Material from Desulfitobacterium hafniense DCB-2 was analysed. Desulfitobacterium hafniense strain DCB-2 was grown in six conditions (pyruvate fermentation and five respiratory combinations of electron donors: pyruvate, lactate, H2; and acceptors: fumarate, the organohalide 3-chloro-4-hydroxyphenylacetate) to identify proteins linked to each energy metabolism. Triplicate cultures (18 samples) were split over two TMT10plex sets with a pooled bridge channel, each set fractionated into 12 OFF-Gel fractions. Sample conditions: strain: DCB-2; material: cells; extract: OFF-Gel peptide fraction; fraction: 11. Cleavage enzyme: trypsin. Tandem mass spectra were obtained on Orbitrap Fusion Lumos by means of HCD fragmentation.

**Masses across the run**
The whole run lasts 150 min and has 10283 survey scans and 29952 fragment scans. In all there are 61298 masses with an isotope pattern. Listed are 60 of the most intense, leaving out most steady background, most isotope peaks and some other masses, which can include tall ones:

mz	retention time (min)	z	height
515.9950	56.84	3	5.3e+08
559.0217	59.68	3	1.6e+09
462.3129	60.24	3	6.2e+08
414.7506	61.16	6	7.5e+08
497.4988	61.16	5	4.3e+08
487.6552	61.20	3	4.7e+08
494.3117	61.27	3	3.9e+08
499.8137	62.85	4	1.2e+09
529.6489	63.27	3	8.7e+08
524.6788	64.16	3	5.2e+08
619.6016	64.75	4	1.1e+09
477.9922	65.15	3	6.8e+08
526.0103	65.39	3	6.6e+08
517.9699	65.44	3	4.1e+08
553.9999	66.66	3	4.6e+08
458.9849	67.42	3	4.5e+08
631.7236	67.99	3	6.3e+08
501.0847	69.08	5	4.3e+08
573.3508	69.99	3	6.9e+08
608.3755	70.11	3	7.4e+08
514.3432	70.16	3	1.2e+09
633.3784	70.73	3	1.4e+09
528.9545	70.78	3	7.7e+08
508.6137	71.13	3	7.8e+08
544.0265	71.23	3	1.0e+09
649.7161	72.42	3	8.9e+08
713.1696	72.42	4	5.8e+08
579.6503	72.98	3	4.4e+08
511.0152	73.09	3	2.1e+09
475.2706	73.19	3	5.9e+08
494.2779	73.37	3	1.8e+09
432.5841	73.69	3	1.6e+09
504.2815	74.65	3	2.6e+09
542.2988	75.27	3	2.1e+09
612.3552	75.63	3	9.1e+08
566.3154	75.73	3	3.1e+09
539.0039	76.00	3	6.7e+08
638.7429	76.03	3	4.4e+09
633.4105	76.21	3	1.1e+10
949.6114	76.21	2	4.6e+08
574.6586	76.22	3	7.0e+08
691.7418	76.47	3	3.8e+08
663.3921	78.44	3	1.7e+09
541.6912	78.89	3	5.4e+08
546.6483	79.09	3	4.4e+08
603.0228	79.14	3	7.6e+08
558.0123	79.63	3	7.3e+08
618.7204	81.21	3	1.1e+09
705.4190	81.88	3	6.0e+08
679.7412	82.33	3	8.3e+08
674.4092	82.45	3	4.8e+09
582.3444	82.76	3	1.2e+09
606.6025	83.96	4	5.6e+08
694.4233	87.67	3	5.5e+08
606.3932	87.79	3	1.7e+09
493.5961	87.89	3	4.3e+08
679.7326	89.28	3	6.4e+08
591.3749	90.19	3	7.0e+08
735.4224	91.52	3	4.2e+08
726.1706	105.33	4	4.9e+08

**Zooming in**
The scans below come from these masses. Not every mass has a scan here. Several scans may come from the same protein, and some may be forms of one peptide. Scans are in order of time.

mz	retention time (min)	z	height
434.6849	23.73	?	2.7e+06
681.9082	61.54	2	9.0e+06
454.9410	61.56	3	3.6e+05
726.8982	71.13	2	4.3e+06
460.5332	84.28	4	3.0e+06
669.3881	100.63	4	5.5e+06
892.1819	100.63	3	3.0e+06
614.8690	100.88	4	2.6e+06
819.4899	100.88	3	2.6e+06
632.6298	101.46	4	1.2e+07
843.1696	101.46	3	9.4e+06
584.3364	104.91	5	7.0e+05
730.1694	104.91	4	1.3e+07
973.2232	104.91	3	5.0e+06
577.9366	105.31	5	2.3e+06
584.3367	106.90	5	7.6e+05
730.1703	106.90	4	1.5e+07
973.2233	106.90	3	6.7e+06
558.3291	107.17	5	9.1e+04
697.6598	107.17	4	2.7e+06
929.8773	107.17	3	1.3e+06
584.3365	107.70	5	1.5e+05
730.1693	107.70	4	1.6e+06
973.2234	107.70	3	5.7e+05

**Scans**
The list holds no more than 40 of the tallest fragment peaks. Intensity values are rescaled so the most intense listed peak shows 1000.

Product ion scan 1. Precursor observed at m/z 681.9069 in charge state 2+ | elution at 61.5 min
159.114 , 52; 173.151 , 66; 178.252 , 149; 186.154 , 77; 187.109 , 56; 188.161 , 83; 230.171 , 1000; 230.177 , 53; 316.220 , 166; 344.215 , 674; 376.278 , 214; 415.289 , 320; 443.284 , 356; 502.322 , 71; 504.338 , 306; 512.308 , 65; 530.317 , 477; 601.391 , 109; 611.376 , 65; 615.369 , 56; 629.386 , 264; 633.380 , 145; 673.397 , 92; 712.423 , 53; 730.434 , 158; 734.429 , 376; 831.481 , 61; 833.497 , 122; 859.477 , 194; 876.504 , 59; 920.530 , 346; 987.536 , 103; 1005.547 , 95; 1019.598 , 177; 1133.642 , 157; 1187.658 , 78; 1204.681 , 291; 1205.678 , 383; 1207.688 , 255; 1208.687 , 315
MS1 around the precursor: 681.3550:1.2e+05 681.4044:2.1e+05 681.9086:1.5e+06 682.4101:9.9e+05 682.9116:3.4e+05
What each peak is:
* 376.278 = y1+
* 504.338 = y2+
* 633.380 = y3+
* 734.429 = y4+
* 833.497 = y5+
* 920.530 = y6+
* 1019.598 = y7+
* 344.215 = b1+
* 443.284 = b2+
* 530.317 = b3+
* 629.386 = b4+
* 730.434 = b5+
* 859.477 = b6+
* 987.536 = b7+
* 615.369 = y3-H2O+
* 512.308 = b3-H2O+
* 611.376 = b4-H2O+
* 712.423 = b5-H2O+
* 316.220 = a1+
* 415.289 = a2+
* 502.322 = a3+
* 601.391 = a4+
* 831.481 = a6+
* 673.397 = precursor-NH3++
* 159.114 = internal VS-CO
* 187.109 = internal VS
* 230.171 = intact tag
Sequences that fit:
#1 [+229.1629]-NVSVTEQK[+229.1629] (prob. 0.99)

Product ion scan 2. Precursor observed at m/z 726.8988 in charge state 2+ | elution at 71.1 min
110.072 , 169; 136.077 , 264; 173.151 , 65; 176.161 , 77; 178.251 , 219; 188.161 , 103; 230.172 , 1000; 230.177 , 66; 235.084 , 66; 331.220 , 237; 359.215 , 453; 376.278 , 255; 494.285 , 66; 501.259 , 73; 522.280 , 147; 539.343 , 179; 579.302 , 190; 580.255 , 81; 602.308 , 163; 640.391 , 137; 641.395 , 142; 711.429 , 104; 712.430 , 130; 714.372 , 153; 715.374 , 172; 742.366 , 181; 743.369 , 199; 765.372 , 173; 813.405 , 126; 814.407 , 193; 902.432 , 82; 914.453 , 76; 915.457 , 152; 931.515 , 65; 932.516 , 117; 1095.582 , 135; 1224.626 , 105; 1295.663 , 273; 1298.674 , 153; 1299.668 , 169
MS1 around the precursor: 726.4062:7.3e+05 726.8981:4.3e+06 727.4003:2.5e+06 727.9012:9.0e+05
What each peak is:
* 376.278 = y1+
* 539.343 = y2+
* 640.391 = y3+
* 711.429 = y4+
* 931.515 = y6+
* 359.215 = b1+
* 522.280 = b2+
* 579.302 = b3+
* 742.366 = b4+
* 813.405 = b5+
* 914.453 = b6+
* 331.220 = a1+
* 494.285 = a2+
* 714.372 = a4+
* 136.077 = imm Y
* 230.172 = intact tag
Sequences that fit:
#1 [+229.1629]-Q[+0.9840]YGYATYK[+229.1629] (prob. 0.99)

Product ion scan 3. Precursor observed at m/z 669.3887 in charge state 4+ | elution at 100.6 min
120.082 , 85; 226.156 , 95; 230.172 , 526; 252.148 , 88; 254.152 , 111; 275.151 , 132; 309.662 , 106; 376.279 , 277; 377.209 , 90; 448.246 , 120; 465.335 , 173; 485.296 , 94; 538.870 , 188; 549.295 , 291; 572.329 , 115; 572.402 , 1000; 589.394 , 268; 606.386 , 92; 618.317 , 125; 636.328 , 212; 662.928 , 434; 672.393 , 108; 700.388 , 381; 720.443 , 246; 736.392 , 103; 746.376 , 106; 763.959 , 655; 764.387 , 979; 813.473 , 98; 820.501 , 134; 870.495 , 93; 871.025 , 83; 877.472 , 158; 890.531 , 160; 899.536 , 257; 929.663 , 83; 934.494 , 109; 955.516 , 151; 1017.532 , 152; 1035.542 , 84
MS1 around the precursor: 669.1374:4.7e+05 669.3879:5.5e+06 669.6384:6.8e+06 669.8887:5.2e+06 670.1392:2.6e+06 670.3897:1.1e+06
What each peak is:
* 376.279 = y1+
* 572.402 = y3+
* 929.663 = y4+
* 465.335 = y4++
* 538.870 = y5++
* 589.394 = y6++
* 662.928 = y7++
* 720.443 = y8++
* 763.959 = y9++
* 820.501 = y10++
* 871.025 = y11++
* 899.536 = y12++
* 377.209 = b1+
* 448.246 = b2+
* 549.295 = b3+
* 636.328 = b4+
* 764.387 = b5+
* 877.472 = b6+
* 934.494 = b7+
* 1035.542 = b8+
* 890.531 = y12-H2O++
* 485.296 = b3-CH4SO+
* 572.329 = b4-CH4SO+
* 618.317 = b4-H2O+
* 700.388 = b5-CH4SO+
* 746.376 = b5-H2O+
* 813.473 = b6-CH4SO+
* 870.495 = b7-CH4SO+
* 1017.532 = b8-H2O+
* 736.392 = a5+
* 606.386 = internal TFK[+229.1629]
* 120.082 = imm F
* 230.172 = intact tag
Sequences that fit:
#1 [+229.1629]-M[+15.9949]ATSQIGTLSDFTFK[+229.1629]PVK[+229.1629] (prob. 0.99)

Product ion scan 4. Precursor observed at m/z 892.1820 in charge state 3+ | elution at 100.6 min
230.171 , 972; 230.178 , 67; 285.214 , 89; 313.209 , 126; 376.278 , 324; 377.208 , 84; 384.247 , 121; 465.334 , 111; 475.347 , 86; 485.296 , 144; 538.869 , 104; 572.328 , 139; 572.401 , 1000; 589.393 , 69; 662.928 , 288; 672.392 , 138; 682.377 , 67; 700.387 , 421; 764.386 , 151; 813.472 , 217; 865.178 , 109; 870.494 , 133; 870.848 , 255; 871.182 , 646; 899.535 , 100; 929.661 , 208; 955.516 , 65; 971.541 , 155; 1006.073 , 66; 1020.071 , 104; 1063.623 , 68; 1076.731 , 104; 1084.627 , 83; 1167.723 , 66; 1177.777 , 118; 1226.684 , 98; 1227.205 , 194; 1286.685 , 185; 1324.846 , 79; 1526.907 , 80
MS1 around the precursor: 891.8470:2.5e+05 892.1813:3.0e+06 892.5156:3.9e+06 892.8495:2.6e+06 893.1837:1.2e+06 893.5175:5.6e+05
The same neutral mass as scan 3, at another charge and at about the same time. Shared peaks include scan 3's y1+, y3+, y4+, y4++, y5++, y6++, y7++ and y12++.
What each peak is:
* 376.278 = y1+
* 475.347 = y2+
* 572.401 = y3+
* 929.661 = y4+
* 465.334 = y4++
* 1076.731 = y5+
* 538.869 = y5++
* 1177.777 = y6+
* 589.393 = y6++
* 1324.846 = y7+
* 662.928 = y7++
* 1526.907 = y9+
* 899.535 = y12++
* 1063.623 = y15++
* 377.208 = b1+
* 764.386 = b5+
* 384.247 = b2-CH4SO+
* 485.296 = b3-CH4SO+
* 572.328 = b4-CH4SO+
* 700.387 = b5-CH4SO+
* 813.472 = b6-CH4SO+
* 870.494 = b7-CH4SO+
* 971.541 = b8-CH4SO+
* 1084.627 = b9-CH4SO+
* 1286.685 = b11-CH4SO+
* 870.848 = precursor-CH4SO+++
* 230.171 = intact tag
* 871.182 = precursor-CH4SO+++ 13C
Sequences that fit:
#1 [+229.1629]-M[+15.9949]ATSQIGTLSDFTFK[+229.1629]PVK[+229.1629] (prob. 0.99)

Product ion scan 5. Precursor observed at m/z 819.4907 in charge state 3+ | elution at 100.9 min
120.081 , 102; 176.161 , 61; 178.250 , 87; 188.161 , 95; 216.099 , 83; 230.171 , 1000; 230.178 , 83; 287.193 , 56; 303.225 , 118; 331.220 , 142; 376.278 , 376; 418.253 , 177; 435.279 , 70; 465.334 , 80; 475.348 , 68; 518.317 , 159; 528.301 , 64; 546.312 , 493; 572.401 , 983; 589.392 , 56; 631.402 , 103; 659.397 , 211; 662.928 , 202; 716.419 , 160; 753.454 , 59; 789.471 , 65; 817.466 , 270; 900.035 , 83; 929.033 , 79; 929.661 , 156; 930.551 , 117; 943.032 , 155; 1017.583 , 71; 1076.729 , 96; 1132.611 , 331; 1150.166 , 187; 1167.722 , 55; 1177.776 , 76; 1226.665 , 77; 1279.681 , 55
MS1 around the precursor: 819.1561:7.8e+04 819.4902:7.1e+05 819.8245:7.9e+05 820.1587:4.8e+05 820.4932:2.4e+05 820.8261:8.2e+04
Relative to scan 4, this peptide measures about 218.07 Da lighter. Shared peaks include that scan's y2+, y3+, y4+, y4++, y5+, y6+, y6++ and y7++. Shifted by that mass: that scan's b5+ to 546.312 (b3+ here).
What each peak is:
* 376.278 = y1+
* 475.348 = y2+
* 572.401 = y3+
* 929.661 = y4+
* 465.334 = y4++
* 1076.729 = y5+
* 1177.776 = y6+
* 589.392 = y6++
* 662.928 = y7++
* 331.220 = b1+
* 418.253 = b2+
* 546.312 = b3+
* 659.397 = b4+
* 716.419 = b5+
* 817.466 = b6+
* 930.551 = b7+
* 1017.583 = b8+
* 1132.611 = b9+
* 1279.681 = b10+
* 943.032 = b13++
* 528.301 = b3-H2O+
* 303.225 = a1+
* 518.317 = a3+
* 631.402 = a4+
* 789.471 = a6+
* 216.099 = internal SQ
* 753.454 = internal FTFK[+229.1629]
* 120.081 = imm F
* 230.171 = intact tag
Sequences that fit:
#1 [+229.1629]-TSQIGTLSDFTFK[+229.1629]PVK[+229.1629] (prob. 0.99)

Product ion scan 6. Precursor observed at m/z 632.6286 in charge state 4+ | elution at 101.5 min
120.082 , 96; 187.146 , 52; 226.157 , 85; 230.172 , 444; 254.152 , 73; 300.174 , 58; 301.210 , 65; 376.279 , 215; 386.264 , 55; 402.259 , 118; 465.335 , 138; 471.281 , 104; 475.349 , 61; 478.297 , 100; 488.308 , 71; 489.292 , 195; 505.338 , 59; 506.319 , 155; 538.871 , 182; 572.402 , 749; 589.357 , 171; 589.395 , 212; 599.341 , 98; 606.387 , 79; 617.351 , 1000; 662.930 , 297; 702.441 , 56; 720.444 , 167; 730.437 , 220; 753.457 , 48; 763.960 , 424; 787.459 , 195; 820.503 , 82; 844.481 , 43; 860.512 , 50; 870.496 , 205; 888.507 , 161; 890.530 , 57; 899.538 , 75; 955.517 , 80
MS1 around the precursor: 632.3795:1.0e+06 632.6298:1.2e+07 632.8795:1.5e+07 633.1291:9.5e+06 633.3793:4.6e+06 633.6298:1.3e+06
Relative to scan 5, this peptide measures about 71.04 Da heavier. Shared peaks include that scan's y1+, y2+, y3+, y4++, y6++ and y7++. Shifted by that mass: scan 5's b1+ to 402.259 (b2+ here), b2+ to 489.292 (b3+ here), b3+ to 617.351 (b4+ here), b4+ to 730.437 (b5+ here), b5+ to 787.459 (b6+ here).
What each peak is:
* 376.279 = y1+
* 475.349 = y2+
* 572.402 = y3+
* 465.335 = y4++
* 538.871 = y5++
* 589.395 = y6++
* 662.930 = y7++
* 720.444 = y8++
* 763.960 = y9++
* 820.503 = y10++
* 899.538 = y12++
* 301.210 = b1+
* 402.259 = b2+
* 489.292 = b3+
* 617.351 = b4+
* 730.437 = b5+
* 787.459 = b6+
* 888.507 = b7+
* 890.530 = y12-H2O++
* 471.281 = b3-H2O+
* 599.341 = b4-H2O+
* 870.496 = b7-H2O+
* 589.357 = a4+
* 702.441 = a5+
* 860.512 = a7+
* 505.338 = internal FK[+229.1629]
* 606.387 = internal TFK[+229.1629]
* 753.457 = internal FTFK[+229.1629]
* 120.082 = imm F
* 230.172 = intact tag
Sequences that fit:
#1 [+229.1629]-ATSQIGTLSDFTFK[+229.1629]PVK[+229.1629] (prob. 0.99)

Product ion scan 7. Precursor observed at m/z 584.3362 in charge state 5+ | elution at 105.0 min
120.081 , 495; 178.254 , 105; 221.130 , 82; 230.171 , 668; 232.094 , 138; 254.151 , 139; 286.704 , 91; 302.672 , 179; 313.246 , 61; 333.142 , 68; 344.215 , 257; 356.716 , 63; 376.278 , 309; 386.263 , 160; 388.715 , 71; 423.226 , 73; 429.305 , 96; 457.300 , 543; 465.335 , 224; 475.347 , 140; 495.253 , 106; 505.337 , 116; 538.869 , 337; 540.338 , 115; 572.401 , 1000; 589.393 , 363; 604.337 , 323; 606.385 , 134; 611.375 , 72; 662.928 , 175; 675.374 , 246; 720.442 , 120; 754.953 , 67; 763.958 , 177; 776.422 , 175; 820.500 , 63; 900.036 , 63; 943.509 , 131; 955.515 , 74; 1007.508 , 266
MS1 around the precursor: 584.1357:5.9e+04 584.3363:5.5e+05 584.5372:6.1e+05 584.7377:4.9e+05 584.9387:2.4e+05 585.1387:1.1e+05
Relative to scan 6, this peptide measures about 390.16 Da heavier. The peaks in common include scan 6's y3+, y4++, y5++, y6++, y7++, y8++, y9++ and y10++. Shifted by that mass: scan 6's b4+ to 1007.508 (b7+ here).
What each peak is:
* 376.278 = y1+
* 475.347 = y2+
* 572.401 = y3+
* 286.704 = y3++
* 465.335 = y4++
* 538.869 = y5++
* 589.393 = y6++
* 662.928 = y7++
* 720.442 = y8++
* 763.958 = y9++
* 820.500 = y10++
* 344.215 = b1+
* 457.300 = b2+
* 1007.508 = b7+
* 754.953 = y9-H2O++
* 429.305 = a2+
* 505.337 = internal FK[+229.1629]
* 606.385 = internal TFK[+229.1629]
* 120.081 = imm F
* 230.171 = intact tag
Sequences that fit:
#1 [+229.1629]-NLM[+31.9898]ATSQIGTLSDFTFK[+229.1629]PVK[+229.1629] (prob. 0.85)

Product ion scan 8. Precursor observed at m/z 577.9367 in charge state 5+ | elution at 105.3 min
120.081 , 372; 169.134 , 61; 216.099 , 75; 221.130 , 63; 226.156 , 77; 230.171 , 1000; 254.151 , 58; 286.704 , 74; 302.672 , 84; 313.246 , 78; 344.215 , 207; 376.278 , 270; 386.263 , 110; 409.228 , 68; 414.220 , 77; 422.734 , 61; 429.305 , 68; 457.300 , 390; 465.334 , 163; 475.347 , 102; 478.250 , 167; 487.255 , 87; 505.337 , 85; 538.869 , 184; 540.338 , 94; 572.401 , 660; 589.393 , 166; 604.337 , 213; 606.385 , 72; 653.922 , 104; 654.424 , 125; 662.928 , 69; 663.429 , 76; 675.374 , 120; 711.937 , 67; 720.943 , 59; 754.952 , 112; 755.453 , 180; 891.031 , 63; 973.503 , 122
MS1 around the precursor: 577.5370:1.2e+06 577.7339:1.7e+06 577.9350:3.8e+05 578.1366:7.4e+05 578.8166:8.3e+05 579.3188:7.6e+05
Compared with scan 7, the neutral mass is about 32.00 Da lighter. The peaks in common include that scan's y1+, y2+, y3+, y3++, y4++, y5++, y6++ and y7++.
What each peak is:
* 376.278 = y1+
* 475.347 = y2+
* 572.401 = y3+
* 286.704 = y3++
* 465.334 = y4++
* 538.869 = y5++
* 589.393 = y6++
* 662.928 = y7++
* 344.215 = b1+
* 457.300 = b2+
* 653.922 = y7-H2O++
* 754.952 = y9-H2O++
* 429.305 = a2+
* 216.099 = internal SQ
* 505.337 = internal FK[+229.1629]
* 606.385 = internal TFK[+229.1629]
* 120.081 = imm F
* 230.171 = intact tag
* 654.424 = y7-H2O++ 13C
* 663.429 = y7++ 13C
* 755.453 = y9-H2O++ 13C
Sequences that fit:
#1 [+229.1629]-NLMATSQIGTLSDFTFK[+229.1629]PVK[+229.1629] (prob. 0.90)

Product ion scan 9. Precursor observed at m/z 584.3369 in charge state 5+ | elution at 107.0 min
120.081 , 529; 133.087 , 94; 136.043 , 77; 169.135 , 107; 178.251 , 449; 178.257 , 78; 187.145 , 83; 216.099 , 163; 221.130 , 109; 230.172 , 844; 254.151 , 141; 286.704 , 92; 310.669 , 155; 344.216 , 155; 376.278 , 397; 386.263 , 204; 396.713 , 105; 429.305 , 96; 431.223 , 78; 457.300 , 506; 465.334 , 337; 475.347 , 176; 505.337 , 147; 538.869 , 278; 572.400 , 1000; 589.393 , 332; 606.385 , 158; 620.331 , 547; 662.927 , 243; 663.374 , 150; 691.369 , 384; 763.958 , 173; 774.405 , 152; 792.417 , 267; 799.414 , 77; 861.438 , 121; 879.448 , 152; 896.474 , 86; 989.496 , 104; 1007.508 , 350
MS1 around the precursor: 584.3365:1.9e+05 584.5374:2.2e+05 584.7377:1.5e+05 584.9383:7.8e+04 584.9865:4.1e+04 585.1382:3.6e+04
Same precursor as scan 7, but 2 min later. The peaks in common include scan 7's y2+, y3+, y3++, y4++, y5++, y6++, y7++ and y9++.
What each peak is:
* 376.278 = y1+
* 475.347 = y2+
* 572.400 = y3+
* 286.704 = y3++
* 465.334 = y4++
* 538.869 = y5++
* 589.393 = y6++
* 662.927 = y7++
* 763.958 = y9++
* 344.216 = b1+
* 457.300 = b2+
* 620.331 = b3+
* 691.369 = b4+
* 792.417 = b5+
* 879.448 = b6+
* 1007.508 = b7+
* 774.405 = b5-H2O+
* 861.438 = b6-H2O+
* 989.496 = b7-H2O+
* 429.305 = a2+
* 663.374 = a4+
* 216.099 = internal SQ
* 505.337 = internal FK[+229.1629]
* 606.385 = internal TFK[+229.1629]
* 120.081 = imm F
* 230.172 = intact tag
Sequences that fit:
#1 [+229.1629]-NLM[+31.9898]ATSQIGTLSDFTFK[+229.1629]PVK[+229.1629] (prob. 0.90)

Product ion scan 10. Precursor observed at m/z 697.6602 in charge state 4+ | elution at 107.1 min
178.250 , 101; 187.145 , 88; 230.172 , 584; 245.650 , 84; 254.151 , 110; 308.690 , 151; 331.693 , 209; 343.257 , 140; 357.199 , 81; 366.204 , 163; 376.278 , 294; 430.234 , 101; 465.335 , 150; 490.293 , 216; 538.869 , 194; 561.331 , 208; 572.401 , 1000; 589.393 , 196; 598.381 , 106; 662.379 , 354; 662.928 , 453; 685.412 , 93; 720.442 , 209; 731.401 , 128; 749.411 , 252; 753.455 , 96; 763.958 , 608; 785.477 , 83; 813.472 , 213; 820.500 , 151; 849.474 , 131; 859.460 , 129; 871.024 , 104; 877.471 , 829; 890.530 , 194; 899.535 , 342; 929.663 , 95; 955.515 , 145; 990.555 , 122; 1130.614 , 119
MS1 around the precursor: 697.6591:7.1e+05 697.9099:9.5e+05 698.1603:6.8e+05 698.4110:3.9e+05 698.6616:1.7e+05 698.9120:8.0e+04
Against scan 3, the neutral mass is about 113.09 Da heavier. The peaks in common include scan 3's y5++, y6++, y7++, y8++, y9++, y10++, y11++ and y12++. Moved by the same mass: scan 3's b1+ to 490.293 (b2+ here), b2+ to 561.331 (b3+ here), b3+ to 662.379 (b4+ here), b4+ to 749.411 (b5+ here), b5+ to 877.471 (b6+ here).
What each peak is:
* 376.278 = y1+
* 572.401 = y3+
* 929.663 = y4+
* 465.335 = y4++
* 538.869 = y5++
* 589.393 = y6++
* 662.928 = y7++
* 720.442 = y8++
* 763.958 = y9++
* 820.500 = y10++
* 871.024 = y11++
* 899.535 = y12++
* 343.257 = b1+
* 490.293 = b2+
* 561.331 = b3+
* 662.379 = b4+
* 749.411 = b5+
* 877.471 = b6+
* 990.555 = b7+
* 890.530 = y12-H2O++
* 598.381 = b4-CH4SO+
* 685.412 = b5-CH4SO+
* 731.401 = b5-H2O+
* 813.472 = b6-CH4SO+
* 859.460 = b6-H2O+
* 1130.614 = b9-H2O+
* 849.474 = a6+
* 430.234 = internal TSQI
* 753.455 = internal FTFK[+229.1629]
* 230.172 = intact tag
Sequences that fit:
#1 [+229.1629]-LM[+15.9949]ATSQIGTLSDFTFK[+229.1629]PVK[+229.1629] (prob. 0.99)

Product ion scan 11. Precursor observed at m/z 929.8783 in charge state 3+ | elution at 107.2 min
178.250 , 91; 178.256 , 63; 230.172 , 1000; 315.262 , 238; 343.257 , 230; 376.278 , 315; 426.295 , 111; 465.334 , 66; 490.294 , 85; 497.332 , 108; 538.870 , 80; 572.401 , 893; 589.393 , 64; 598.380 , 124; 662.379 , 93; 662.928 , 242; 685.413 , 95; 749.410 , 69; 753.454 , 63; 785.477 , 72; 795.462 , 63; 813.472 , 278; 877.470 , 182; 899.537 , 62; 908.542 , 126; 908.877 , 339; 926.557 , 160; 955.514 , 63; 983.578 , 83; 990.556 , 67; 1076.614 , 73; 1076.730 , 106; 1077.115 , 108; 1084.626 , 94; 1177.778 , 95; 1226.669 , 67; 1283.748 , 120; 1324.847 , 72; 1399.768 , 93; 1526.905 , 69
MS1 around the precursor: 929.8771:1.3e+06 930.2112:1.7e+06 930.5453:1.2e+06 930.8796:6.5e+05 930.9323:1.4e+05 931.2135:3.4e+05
Same neutral mass as scan 10, at another charge and at about the same time. Shared peaks include that scan's b7+, y1+, y3+, y4++, y5++, y6++, y7++ and y12++.
What each peak is:
* 376.278 = y1+
* 572.401 = y3+
* 465.334 = y4++
* 1076.730 = y5+
* 538.870 = y5++
* 1177.778 = y6+
* 589.393 = y6++
* 1324.847 = y7+
* 662.928 = y7++
* 1526.905 = y9+
* 899.537 = y12++
* 343.257 = b1+
* 490.294 = b2+
* 662.379 = b4+
* 749.410 = b5+
* 877.470 = b6+
* 990.556 = b7+
* 426.295 = b2-CH4SO+
* 497.332 = b3-CH4SO+
* 598.380 = b4-CH4SO+
* 685.413 = b5-CH4SO+
* 813.472 = b6-CH4SO+
* 926.557 = b7-CH4SO+
* 983.578 = b8-CH4SO+
* 1084.626 = b9-CH4SO+
* 1399.768 = b12-CH4SO+
* 315.262 = a1+
* 908.542 = precursor-CH4SO+++
* 753.454 = internal FTFK[+229.1629]
* 230.172 = intact tag
* 908.877 = precursor-CH4SO+++ 13C
Sequences that fit:
#1 [+229.1629]-LM[+15.9949]ATSQIGTLSDFTFK[+229.1629]PVK[+229.1629] (prob. 0.99)

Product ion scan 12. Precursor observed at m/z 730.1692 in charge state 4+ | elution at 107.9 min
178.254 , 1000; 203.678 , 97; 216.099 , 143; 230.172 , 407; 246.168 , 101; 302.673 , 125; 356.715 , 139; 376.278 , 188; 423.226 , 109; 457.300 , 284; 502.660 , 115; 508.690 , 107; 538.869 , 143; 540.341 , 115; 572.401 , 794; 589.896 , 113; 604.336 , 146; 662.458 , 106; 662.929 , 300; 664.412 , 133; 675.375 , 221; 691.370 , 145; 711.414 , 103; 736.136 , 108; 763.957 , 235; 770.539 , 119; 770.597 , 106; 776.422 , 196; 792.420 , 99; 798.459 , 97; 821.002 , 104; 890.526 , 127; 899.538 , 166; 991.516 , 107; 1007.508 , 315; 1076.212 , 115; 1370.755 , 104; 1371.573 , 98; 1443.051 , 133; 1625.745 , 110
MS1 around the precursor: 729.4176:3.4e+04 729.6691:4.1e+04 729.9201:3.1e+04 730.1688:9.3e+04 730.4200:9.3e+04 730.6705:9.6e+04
The same neutral mass as scan 9, at another charge. The peaks in common include scan 9's b4+, b5+, b7+, y1+, y3+, y5++, y7++ and y9++.
What each peak is:
* 376.278 = y1+
* 572.401 = y3+
* 538.869 = y5++
* 662.929 = y7++
* 763.957 = y9++
* 899.538 = y12++
* 457.300 = b2+
* 691.370 = b4+
* 792.420 = b5+
* 1007.508 = b7+
* 890.526 = y12-H2O++
* 230.172 = intact tag
Sequences that fit:
#1 [+229.1629]-NLM[+31.9898]ATSQIGTLSDFTFK[+229.1629]PVK[+229.1629] (prob. 0.90)

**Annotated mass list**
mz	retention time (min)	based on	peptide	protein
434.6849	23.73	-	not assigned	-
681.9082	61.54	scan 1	[+229.1629]-NVSVTEQK[+229.1629]	Putative cell wall binding repeat 2-containing protein (B8FWI6)
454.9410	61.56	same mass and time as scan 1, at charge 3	[+229.1629]-NVSVTEQK[+229.1629]	Putative cell wall binding repeat 2-containing protein (B8FWI6)
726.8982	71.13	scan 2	[+229.1629]-Q[+0.9840]YGYATYK[+229.1629]	Putative cell wall binding repeat 2-containing protein (B8FWI6)
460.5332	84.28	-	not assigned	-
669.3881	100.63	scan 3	[+229.1629]-M[+15.9949]ATSQIGTLSDFTFK[+229.1629]PVK[+229.1629]	Putative cell wall binding repeat 2-containing protein (B8FWI6)
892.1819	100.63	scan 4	[+229.1629]-M[+15.9949]ATSQIGTLSDFTFK[+229.1629]PVK[+229.1629]	Putative cell wall binding repeat 2-containing protein (B8FWI6)
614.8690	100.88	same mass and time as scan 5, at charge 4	[+229.1629]-TSQIGTLSDFTFK[+229.1629]PVK[+229.1629]	Putative cell wall binding repeat 2-containing protein (B8FWI6)
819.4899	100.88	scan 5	[+229.1629]-TSQIGTLSDFTFK[+229.1629]PVK[+229.1629]	Putative cell wall binding repeat 2-containing protein (B8FWI6)
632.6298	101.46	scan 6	[+229.1629]-ATSQIGTLSDFTFK[+229.1629]PVK[+229.1629]	Putative cell wall binding repeat 2-containing protein (B8FWI6)
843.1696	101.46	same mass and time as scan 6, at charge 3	[+229.1629]-ATSQIGTLSDFTFK[+229.1629]PVK[+229.1629]	Putative cell wall binding repeat 2-containing protein (B8FWI6)
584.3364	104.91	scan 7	[+229.1629]-NLM[+31.9898]ATSQIGTLSDFTFK[+229.1629]PVK[+229.1629]	Putative cell wall binding repeat 2-containing protein (B8FWI6)
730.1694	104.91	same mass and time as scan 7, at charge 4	[+229.1629]-NLM[+31.9898]ATSQIGTLSDFTFK[+229.1629]PVK[+229.1629]	Putative cell wall binding repeat 2-containing protein (B8FWI6)
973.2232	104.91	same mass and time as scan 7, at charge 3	[+229.1629]-NLM[+31.9898]ATSQIGTLSDFTFK[+229.1629]PVK[+229.1629]	Putative cell wall binding repeat 2-containing protein (B8FWI6)
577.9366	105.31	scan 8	[+229.1629]-NLMATSQIGTLSDFTFK[+229.1629]PVK[+229.1629]	Putative cell wall binding repeat 2-containing protein (B8FWI6)
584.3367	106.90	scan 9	[+229.1629]-NLM[+31.9898]ATSQIGTLSDFTFK[+229.1629]PVK[+229.1629]	Putative cell wall binding repeat 2-containing protein (B8FWI6)
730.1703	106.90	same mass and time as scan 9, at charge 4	[+229.1629]-NLM[+31.9898]ATSQIGTLSDFTFK[+229.1629]PVK[+229.1629]	Putative cell wall binding repeat 2-containing protein (B8FWI6)
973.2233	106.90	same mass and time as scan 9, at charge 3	[+229.1629]-NLM[+31.9898]ATSQIGTLSDFTFK[+229.1629]PVK[+229.1629]	Putative cell wall binding repeat 2-containing protein (B8FWI6)
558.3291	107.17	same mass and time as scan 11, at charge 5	[+229.1629]-LM[+15.9949]ATSQIGTLSDFTFK[+229.1629]PVK[+229.1629]	Putative cell wall binding repeat 2-containing protein (B8FWI6)
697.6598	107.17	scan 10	[+229.1629]-LM[+15.9949]ATSQIGTLSDFTFK[+229.1629]PVK[+229.1629]	Putative cell wall binding repeat 2-containing protein (B8FWI6)
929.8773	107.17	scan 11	[+229.1629]-LM[+15.9949]ATSQIGTLSDFTFK[+229.1629]PVK[+229.1629]	Putative cell wall binding repeat 2-containing protein (B8FWI6)
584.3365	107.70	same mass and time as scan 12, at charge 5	[+229.1629]-NLM[+31.9898]ATSQIGTLSDFTFK[+229.1629]PVK[+229.1629]	Putative cell wall binding repeat 2-containing protein (B8FWI6)
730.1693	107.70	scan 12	[+229.1629]-NLM[+31.9898]ATSQIGTLSDFTFK[+229.1629]PVK[+229.1629]	Putative cell wall binding repeat 2-containing protein (B8FWI6)
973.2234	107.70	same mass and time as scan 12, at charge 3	[+229.1629]-NLM[+31.9898]ATSQIGTLSDFTFK[+229.1629]PVK[+229.1629]	Putative cell wall binding repeat 2-containing protein (B8FWI6)

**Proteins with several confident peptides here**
- Scans 1, 2, 3, 4, 5, 6, 7, 8, 9, 10, 11 and 12: 7 peptides of Putative cell wall binding repeat 2-containing protein (Dhaf_4483, B8FWI6). These scans cover residues 389-396, 420-427 and 494-513 of its 1135 residues.